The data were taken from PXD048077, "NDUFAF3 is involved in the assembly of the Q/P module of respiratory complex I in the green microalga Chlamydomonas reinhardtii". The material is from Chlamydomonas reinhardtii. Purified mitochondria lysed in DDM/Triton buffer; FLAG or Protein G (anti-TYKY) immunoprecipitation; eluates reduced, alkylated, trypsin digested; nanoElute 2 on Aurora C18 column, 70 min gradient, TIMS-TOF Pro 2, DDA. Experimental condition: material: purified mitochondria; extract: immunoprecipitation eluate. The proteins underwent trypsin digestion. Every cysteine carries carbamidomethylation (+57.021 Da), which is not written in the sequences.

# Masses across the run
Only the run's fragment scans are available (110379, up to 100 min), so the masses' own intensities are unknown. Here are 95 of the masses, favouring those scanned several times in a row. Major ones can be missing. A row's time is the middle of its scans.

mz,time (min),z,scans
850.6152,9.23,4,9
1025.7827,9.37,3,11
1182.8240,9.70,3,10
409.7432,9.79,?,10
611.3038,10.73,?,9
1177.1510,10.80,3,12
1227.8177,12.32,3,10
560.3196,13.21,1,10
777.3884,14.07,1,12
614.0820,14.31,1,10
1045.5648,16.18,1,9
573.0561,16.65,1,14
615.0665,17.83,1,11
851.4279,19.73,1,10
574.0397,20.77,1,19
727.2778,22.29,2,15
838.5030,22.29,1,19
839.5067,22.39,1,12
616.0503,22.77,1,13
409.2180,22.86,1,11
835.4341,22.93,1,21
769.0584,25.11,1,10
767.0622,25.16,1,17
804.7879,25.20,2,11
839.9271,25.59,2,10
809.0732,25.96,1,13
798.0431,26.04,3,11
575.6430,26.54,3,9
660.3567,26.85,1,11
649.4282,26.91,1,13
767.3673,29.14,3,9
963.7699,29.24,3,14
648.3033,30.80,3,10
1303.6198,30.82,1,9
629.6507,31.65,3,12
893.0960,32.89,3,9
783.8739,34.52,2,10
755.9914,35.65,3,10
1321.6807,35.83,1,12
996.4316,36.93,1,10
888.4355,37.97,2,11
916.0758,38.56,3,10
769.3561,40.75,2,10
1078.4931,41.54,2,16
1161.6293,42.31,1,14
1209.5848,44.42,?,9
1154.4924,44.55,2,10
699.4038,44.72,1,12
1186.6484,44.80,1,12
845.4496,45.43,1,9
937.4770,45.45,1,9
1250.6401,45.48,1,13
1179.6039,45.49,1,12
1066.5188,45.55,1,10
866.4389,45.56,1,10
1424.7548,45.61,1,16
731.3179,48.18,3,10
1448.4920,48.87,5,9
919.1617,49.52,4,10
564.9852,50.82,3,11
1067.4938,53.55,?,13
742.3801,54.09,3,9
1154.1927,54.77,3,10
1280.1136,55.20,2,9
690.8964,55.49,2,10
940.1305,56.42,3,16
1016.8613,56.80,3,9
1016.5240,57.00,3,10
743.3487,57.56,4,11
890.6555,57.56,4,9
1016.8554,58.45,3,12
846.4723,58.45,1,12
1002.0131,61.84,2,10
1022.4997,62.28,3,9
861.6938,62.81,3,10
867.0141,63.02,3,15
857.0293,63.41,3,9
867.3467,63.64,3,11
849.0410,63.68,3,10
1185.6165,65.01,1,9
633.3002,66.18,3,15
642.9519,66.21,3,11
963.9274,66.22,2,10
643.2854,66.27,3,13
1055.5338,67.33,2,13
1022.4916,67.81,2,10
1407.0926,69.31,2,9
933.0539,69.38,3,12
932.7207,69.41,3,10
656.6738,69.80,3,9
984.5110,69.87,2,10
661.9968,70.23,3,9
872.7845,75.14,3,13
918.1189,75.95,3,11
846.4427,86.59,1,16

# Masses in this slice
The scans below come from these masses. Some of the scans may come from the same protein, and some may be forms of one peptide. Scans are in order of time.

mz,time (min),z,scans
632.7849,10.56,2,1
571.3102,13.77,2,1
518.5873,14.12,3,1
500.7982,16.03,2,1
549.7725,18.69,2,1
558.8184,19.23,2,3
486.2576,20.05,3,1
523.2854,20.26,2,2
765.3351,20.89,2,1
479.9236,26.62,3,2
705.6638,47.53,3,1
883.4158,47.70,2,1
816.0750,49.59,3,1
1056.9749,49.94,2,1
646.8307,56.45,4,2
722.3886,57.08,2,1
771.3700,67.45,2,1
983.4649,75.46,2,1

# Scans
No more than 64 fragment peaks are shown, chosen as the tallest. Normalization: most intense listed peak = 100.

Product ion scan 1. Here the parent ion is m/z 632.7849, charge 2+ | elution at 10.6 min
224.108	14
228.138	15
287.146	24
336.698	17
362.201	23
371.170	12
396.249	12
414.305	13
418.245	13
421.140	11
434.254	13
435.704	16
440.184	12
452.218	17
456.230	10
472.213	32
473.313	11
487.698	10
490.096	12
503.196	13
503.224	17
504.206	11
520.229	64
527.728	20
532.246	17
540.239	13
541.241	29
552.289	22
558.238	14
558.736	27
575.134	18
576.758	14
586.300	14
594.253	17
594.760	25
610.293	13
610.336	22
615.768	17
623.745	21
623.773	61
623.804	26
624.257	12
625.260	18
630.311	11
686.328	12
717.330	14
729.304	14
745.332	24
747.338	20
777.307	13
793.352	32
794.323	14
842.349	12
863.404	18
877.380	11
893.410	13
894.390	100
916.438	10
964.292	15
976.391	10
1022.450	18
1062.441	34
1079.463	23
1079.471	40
Plausible peptides:
1) NAGQTCICANR | 99%
Assignments: 520.229 -> y4, 793.352 -> y6, 894.390 -> y7, 1022.450 -> y8, 1079.471 -> y9, 540.239 -> y9 2+, 371.170 -> b4, 472.213 -> b5, 745.332 -> b7, 976.391 -> b9, 503.196 -> y4-NH3, 1062.441 -> y9-NH3, 717.330 -> a7, 623.773 -> precursor-H2O 2+, 624.257 -> precursor-NH3 2+, 503.224 -> QTCI internal

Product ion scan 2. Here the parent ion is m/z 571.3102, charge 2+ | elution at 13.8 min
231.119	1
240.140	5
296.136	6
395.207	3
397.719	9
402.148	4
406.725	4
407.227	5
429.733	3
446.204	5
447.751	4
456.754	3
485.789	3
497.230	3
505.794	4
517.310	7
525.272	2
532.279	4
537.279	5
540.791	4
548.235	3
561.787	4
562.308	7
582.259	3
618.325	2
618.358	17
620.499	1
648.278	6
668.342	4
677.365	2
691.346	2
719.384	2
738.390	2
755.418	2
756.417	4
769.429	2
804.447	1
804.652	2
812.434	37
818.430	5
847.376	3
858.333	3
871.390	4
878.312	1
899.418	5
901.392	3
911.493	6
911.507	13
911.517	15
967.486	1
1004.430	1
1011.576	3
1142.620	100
Plausible peptides:
1) MVVGHTIQTR | 99%
Assignments: 517.310 -> y4, 618.358 -> y5, 755.418 -> y6, 812.434 -> y7, 406.725 -> y7 2+, 911.507 -> y8, 505.794 -> y9 2+, 231.119 -> b2, 738.390 -> b7, 967.486 -> b9, 397.719 -> y7-H2O 2+, 447.751 -> y8-NH3 2+, 562.308 -> precursor-H2O 2+, 296.136 -> GHT internal, 395.207 -> VGHT internal

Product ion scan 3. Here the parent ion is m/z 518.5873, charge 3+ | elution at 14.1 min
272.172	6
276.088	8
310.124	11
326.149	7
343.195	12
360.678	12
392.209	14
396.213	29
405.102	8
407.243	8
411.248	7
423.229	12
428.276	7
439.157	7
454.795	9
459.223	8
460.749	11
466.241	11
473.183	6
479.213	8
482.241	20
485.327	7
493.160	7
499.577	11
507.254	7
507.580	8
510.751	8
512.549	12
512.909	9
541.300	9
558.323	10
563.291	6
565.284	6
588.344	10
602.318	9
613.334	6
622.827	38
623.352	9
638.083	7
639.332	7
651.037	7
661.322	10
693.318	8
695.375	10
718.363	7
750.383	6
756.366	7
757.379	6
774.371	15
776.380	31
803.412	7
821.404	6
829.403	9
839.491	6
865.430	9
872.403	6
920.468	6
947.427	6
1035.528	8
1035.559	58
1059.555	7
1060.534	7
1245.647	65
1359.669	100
Plausible peptides:
1) GHDPALGDEAYRPR | 90%
Assignments: 272.172 -> y2, 428.276 -> y3, 396.213 -> y6 2+, 482.241 -> y8 2+, 622.827 -> y11 2+, 1359.669 -> y12, 411.248 -> y3-NH3, 512.909 -> precursor-NH3 3+

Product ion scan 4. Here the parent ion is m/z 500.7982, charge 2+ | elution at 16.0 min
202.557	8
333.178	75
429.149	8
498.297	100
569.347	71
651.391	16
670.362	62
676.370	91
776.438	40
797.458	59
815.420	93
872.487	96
Plausible peptides:
1) KPVMIVEGK | 99%
Assignments: 333.178 -> y3, 676.370 -> y6, 872.487 -> y8, 569.347 -> b5, 797.458 -> b7, 651.391 -> b6-NH3

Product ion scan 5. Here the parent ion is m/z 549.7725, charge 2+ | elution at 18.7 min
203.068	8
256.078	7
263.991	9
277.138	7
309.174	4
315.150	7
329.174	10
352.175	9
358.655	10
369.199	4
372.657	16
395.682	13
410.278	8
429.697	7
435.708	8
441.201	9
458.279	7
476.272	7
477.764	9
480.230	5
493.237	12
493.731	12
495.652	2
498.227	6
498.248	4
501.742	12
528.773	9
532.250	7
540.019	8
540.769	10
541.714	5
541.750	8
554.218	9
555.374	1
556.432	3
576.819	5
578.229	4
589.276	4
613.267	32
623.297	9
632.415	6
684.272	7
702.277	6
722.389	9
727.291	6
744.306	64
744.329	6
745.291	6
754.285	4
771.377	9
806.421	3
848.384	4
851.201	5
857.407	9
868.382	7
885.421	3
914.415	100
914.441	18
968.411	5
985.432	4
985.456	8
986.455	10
Plausible peptides:
1) LAGLMDEHGR | 99%
Assignments: 369.199 -> y3, 498.248 -> y4, 613.267 -> y5, 744.306 -> y6, 372.657 -> y6 2+, 857.407 -> y7, 914.415 -> y8, 985.456 -> y9, 493.237 -> y9 2+, 352.175 -> y3-NH3, 480.230 -> y4-H2O, 727.291 -> y6-NH3, 968.411 -> y9-NH3, 540.769 -> precursor-H2O 2+

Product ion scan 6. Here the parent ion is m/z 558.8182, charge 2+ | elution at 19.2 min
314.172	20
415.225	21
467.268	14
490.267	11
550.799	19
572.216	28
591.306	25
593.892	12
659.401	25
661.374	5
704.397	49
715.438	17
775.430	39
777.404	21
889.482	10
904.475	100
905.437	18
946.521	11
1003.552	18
Plausible peptides:
1) IVEALTSQAGK | 99%
Assignments: 490.267 -> y5, 591.306 -> y6, 704.397 -> y7, 775.430 -> y8, 904.475 -> y9, 1003.552 -> y10, 314.172 -> EAL internal

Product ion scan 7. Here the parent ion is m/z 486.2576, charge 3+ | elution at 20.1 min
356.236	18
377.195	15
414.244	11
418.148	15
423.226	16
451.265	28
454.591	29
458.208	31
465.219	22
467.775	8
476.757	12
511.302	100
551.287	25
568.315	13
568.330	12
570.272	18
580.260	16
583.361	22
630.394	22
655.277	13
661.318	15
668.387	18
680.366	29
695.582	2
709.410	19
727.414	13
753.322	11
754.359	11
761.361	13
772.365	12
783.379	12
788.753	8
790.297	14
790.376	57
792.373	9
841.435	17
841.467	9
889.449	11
Plausible peptides:
1) EHTPPVEVGPAAPR | 90%
Assignments: 414.244 -> y4, 511.302 -> y5, 568.315 -> y6, 661.318 -> b6, 790.376 -> b7, 889.449 -> b8, 551.287 -> y6-NH3, 772.365 -> b7-H2O, 423.226 -> PPVE internal

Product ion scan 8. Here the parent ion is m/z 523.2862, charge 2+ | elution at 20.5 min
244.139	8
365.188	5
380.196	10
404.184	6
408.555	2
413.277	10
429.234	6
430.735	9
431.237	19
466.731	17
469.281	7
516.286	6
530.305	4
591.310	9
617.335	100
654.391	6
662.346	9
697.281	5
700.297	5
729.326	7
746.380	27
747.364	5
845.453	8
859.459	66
Plausible peptides:
1) SVLESVGAQR | 99%
Assignments: 431.237 -> y4, 530.305 -> y5, 617.335 -> y6, 746.380 -> y7, 859.459 -> y8, 429.234 -> b4

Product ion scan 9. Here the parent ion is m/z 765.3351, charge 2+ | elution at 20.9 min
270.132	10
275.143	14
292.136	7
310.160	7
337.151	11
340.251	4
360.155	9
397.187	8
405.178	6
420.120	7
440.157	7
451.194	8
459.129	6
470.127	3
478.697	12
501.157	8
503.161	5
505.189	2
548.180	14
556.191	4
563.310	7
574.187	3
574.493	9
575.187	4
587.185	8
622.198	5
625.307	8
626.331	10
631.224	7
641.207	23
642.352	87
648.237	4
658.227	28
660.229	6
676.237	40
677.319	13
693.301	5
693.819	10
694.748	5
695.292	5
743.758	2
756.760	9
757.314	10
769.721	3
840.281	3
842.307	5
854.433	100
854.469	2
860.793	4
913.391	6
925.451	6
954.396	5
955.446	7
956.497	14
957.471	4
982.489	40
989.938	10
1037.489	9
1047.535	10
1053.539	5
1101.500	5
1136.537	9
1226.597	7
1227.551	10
Plausible peptides:
1) SGCN(deam)GAGAPDPLQER | 85%
2) something unlisted | 15%
Assignments: 642.352 -> y5, 854.433 -> y7, 982.489 -> y9, 1053.539 -> y10, 693.301 -> y13 2+, 420.120 -> b4, 548.180 -> b6, 676.237 -> b8, 459.129 -> b5-H2O, 587.185 -> b7-H2O, 658.227 -> b8-H2O, 648.237 -> a8

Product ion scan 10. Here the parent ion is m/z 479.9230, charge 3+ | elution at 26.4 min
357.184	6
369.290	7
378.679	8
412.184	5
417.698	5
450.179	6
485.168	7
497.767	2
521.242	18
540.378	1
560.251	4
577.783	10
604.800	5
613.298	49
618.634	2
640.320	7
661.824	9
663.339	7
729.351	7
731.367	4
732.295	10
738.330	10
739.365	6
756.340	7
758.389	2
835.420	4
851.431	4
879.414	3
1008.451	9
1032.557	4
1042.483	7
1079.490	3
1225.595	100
Plausible peptides:
1) LVAIGDIHGDYHK | 90%
Assignments: 756.340 -> y6, 378.679 -> y6 2+, 521.242 -> y9 2+, 577.783 -> y10 2+, 1225.595 -> y11, 613.298 -> y11 2+, 738.330 -> y6-H2O

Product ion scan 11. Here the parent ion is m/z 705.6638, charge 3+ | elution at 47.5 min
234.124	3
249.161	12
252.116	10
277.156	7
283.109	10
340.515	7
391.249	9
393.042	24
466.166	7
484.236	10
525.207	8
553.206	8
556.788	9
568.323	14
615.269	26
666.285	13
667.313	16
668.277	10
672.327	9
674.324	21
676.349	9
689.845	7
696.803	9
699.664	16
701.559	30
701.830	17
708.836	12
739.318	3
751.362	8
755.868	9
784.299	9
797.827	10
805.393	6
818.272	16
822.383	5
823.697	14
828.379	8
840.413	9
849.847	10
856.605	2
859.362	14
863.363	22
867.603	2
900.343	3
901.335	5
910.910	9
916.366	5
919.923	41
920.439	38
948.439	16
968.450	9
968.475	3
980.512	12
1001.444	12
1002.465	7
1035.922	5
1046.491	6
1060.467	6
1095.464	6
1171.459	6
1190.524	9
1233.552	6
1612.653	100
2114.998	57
Plausible peptides:
1) LYLLN(deam)GNHETMNVMGDHR | 60%
2) LYLLNGN(deam)HETMNVMGDHR | 20%
3) something unlisted | 20%
Assignments (first sequence): 615.269 -> y5, 828.379 -> y7, 1060.467 -> y9, 1612.653 -> y14, 863.363 -> y15 2+, 919.923 -> y16 2+, 1001.444 -> y17 2+, 277.156 -> b2, 797.827 -> y14-H2O 2+, 910.910 -> y16-H2O 2+, 249.161 -> a2, 699.664 -> precursor-H2O 3+

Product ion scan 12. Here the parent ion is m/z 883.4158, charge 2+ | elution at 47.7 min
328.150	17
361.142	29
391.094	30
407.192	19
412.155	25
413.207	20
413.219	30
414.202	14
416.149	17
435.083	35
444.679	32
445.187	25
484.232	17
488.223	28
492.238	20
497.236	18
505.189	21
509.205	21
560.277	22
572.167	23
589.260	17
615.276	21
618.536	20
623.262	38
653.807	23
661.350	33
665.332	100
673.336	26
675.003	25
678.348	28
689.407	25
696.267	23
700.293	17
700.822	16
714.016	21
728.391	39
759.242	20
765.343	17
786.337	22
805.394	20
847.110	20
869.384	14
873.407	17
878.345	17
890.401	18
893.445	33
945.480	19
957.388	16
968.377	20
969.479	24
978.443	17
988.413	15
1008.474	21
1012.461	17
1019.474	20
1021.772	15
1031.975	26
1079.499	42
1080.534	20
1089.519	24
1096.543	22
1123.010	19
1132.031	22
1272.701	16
Plausible peptides:
1) EAGGVCIADEVQTGFGR | 90%
Assignments: 665.332 -> y6, 893.445 -> y8, 1008.474 -> y9, 1079.499 -> y10, 414.202 -> b5

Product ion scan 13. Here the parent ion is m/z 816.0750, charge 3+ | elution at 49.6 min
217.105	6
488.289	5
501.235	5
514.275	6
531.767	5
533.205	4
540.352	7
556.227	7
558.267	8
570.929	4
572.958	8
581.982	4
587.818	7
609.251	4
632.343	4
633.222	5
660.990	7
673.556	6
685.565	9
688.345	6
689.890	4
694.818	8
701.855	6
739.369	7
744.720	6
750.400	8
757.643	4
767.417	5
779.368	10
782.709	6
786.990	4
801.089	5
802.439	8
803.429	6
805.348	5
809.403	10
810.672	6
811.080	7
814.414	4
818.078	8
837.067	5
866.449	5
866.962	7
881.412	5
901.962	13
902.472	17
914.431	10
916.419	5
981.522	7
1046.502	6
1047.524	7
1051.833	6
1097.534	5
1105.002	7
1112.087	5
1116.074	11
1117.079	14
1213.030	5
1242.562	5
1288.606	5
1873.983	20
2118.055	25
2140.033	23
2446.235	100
Plausible peptides:
1) TNLDEAAQATGLSKPAVSADLMSR | 90%
Assignments: 779.368 -> y7, 587.818 -> y11 2+, 802.439 -> y16 2+, 866.449 -> y17 2+, 901.962 -> y18 2+, 1873.983 -> y19, 2118.055 -> y21, 1116.074 -> y22 2+, 914.431 -> b9, 556.227 -> b5-NH3, 2446.235 -> precursor

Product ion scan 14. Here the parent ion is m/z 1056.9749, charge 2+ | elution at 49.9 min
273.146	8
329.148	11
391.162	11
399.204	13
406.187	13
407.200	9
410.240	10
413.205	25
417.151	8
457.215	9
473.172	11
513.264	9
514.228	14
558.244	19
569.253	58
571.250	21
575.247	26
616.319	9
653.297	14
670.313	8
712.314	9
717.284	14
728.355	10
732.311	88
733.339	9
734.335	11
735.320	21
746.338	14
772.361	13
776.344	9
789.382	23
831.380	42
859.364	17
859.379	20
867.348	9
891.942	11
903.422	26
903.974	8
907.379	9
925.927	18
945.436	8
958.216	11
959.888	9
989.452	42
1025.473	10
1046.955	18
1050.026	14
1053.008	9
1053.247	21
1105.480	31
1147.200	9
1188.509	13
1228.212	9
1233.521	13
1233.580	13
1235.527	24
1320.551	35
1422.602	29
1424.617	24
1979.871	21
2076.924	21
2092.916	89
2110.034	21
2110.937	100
Plausible peptides: none found

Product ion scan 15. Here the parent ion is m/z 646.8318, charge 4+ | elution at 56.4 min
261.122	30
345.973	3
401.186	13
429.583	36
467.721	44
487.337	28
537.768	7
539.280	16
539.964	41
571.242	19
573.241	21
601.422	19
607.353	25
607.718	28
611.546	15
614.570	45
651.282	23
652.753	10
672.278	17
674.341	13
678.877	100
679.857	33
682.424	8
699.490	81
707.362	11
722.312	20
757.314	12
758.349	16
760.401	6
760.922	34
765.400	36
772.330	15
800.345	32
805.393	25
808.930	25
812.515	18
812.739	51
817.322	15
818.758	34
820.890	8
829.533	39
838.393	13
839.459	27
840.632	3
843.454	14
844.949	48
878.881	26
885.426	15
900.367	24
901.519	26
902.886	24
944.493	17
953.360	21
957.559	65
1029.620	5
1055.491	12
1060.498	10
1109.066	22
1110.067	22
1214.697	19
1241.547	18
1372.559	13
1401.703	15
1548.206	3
Plausible peptides:
1) MPDFAHTPAPYSGPSAEEVIALRK | 90%
Assignments: 487.337 -> y4, 699.490 -> y6, 957.559 -> y8, 678.877 -> y13 2+, 760.401 -> y14 2+, 808.930 -> y15 2+, 800.345 -> b7, 878.881 -> b17 2+

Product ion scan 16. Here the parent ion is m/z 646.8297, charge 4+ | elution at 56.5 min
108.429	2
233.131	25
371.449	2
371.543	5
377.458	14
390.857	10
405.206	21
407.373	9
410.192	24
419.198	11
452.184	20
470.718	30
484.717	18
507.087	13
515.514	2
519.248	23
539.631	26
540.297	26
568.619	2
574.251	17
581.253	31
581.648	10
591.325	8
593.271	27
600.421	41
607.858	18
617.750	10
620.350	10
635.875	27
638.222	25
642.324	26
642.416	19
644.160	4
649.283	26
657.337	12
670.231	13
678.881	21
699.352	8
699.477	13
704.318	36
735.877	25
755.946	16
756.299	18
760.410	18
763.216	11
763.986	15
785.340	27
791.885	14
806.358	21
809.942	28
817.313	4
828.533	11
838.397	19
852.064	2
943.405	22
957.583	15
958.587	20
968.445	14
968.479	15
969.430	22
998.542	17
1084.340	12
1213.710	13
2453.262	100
The same precursor as scan 15 and at about the same time. Shared peaks include scan 15's y6, y13 2+ and y14 2+.
Plausible peptides:
1) MPDFAHTPAPYSGPSAEEVIALRK | 90%
Assignments: 600.421 -> y5, 699.477 -> y6, 828.533 -> y7, 957.583 -> y8, 678.881 -> y13 2+, 760.410 -> y14 2+, 539.631 -> y15 3+, 2453.262 -> y23, 968.445 -> b9, 484.717 -> b9 2+, 943.405 -> b18 2+, 649.283 -> b12-H2O 2+, 642.324 -> precursor-H2O 4+

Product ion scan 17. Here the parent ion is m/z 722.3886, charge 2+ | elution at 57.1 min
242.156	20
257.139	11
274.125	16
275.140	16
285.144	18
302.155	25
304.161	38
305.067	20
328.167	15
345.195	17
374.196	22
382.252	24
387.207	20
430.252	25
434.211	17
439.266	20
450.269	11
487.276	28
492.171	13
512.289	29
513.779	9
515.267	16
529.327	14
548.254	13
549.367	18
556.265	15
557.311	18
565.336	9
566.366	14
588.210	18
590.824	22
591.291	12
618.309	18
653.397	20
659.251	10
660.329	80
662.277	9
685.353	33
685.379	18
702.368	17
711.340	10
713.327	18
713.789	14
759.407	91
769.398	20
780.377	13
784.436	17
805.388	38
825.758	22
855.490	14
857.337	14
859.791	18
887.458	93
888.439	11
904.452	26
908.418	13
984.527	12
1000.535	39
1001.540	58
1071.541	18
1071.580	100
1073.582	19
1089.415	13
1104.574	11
Plausible peptides:
1) VAMAALQVLQDER | 99%
Assignments: 304.161 -> y2, 660.329 -> y5, 759.407 -> y6, 887.458 -> y7, 1000.535 -> y8, 1071.580 -> y9, 302.155 -> b3, 557.311 -> b6, 685.379 -> b7, 784.436 -> b8, 387.207 -> MAAL internal

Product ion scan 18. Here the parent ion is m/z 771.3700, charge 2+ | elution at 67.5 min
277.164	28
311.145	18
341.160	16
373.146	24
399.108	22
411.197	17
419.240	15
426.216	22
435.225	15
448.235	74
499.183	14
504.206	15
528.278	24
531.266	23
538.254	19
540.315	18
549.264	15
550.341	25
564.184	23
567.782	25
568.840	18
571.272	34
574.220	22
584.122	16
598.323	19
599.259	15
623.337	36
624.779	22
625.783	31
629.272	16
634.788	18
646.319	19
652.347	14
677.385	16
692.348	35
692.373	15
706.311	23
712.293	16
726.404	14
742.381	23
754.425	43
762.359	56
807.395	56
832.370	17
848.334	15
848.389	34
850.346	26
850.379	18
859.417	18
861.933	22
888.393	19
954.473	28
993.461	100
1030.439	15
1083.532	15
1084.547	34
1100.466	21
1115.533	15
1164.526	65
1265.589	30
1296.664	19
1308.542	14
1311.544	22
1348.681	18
Plausible peptides:
1) LYTGNWDMLCLR | 99%
Assignments: 448.235 -> y3, 692.348 -> y5, 807.395 -> y6, 993.461 -> y7, 1164.526 -> y9, 1265.589 -> y10, 435.225 -> b4, 549.264 -> b5, 850.379 -> b7, 624.779 -> y10-NH3 2+, 706.311 -> y11-NH3 2+, 531.266 -> b5-H2O, 832.370 -> b7-H2O, 762.359 -> precursor-H2O 2+

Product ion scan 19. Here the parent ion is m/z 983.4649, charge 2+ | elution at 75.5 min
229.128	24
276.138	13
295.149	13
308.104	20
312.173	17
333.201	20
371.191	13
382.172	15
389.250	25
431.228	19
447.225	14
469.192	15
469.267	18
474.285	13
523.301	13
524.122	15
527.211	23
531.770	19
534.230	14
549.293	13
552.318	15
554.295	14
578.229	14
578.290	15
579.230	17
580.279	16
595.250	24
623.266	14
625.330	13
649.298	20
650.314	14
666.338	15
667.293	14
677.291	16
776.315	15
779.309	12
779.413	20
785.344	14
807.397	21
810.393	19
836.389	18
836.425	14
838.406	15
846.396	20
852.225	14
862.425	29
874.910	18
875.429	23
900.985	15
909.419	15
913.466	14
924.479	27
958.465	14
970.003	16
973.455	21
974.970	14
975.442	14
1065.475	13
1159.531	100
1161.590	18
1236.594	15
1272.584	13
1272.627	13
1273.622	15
Plausible peptides:
1) AFFNDVLGEYEEYITR | 90%
Assignments: 389.250 -> y3, 552.318 -> y4, 810.393 -> y6, 973.455 -> y7, 1159.531 -> y9, 1272.627 -> y10, 595.250 -> b5, 807.397 -> b7, 578.229 -> b5-NH3, 677.291 -> b6-NH3, 975.442 -> b9-H2O, 974.970 -> precursor-NH3 2+, 1273.622 -> y10 isotope

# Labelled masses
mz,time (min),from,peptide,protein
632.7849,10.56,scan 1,NAGQTCICANR,"Succinate-semialdehyde dehydrogenase, mitochondrial (A0A2K3DI27)"
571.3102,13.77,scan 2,MVVGHTIQTR,Calcineurin-like phosphoesterase domain-containing protein (A0A2K3CQ45)
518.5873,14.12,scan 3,GHDPALGDEAYRPR,Calcineurin-like phosphoesterase domain-containing protein (A0A2K3CQ45)
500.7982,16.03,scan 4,KPVMIVEGK,alanine--glyoxylate transaminase (A0A2K3DXV2)
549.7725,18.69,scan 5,LAGLMDEHGR,Calcineurin-like phosphoesterase domain-containing protein (A0A2K3CQ45)
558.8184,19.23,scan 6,IVEALTSQAGK,Ornithine aminotransferase (A8JFR4)
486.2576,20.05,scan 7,EHTPPVEVGPAAPR,Calcineurin-like phosphoesterase domain-containing protein (A0A2K3CQ45)
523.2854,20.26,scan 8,SVLESVGAQR,Calcineurin-like phosphoesterase domain-containing protein (A0A2K3CQ45)
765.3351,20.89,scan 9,SGCN(deam)GAGAPDPLQER,Calcineurin-like phosphoesterase domain-containing protein (A0A2K3CQ45)
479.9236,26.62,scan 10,LVAIGDIHGDYHK,Calcineurin-like phosphoesterase domain-containing protein (A0A2K3CQ45)
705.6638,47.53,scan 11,LYLLN(deam)GNHETMNVMGDHR (site uncertain),Calcineurin-like phosphoesterase domain-containing protein (A0A2K3CQ45)
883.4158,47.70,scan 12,EAGGVCIADEVQTGFGR,alanine--glyoxylate transaminase (A0A2K3DXV2)
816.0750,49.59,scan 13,TNLDEAAQATGLSKPAVSADLMSR,"Succinate-semialdehyde dehydrogenase, mitochondrial (A0A2K3DI27)"
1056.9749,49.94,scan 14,unknown,-
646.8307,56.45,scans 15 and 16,MPDFAHTPAPYSGPSAEEVIALRK,alanine--glyoxylate transaminase (A0A2K3DXV2)
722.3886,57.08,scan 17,VAMAALQVLQDER,Ornithine aminotransferase (A8JFR4)
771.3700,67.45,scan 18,LYTGNWDMLCLR,alanine--glyoxylate transaminase (A0A2K3DXV2)
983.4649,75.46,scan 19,AFFNDVLGEYEEYITR,Ornithine aminotransferase (A8JFR4)

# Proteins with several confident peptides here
- Scans 1 and 13: 2 peptides of Succinate-semialdehyde dehydrogenase, mitochondrial (CHLRE_08g381702v5, A0A2K3DI27). These scans cover residues 138-161 and 444-454 of its 679 residues.
- Scans 2, 3, 5, 7, 8, 9, 10 and 11: 8 peptides of Calcineurin-like phosphoesterase domain-containing protein (CHLRE_17g718800v5, A0A2K3CQ45). These scans cover residues 34-47, 62-74, 81-90, 132-149, 176-190, 310-329 and 371-384 of its 406 residues.
- Scans 4, 12, 15, 16 and 18: 4 peptides of alanine--glyoxylate transaminase (CHLRE_03g182800v5, A0A2K3DXV2). These scans cover residues 1-24, 37-45, 136-147 and 243-259 of its 437 residues.
- Scans 6, 17 and 19: 3 peptides of Ornithine aminotransferase (CHLRE_11g474800v5, A8JFR4). These scans cover residues 101-111, 118-133 and 337-349 of its 446 residues.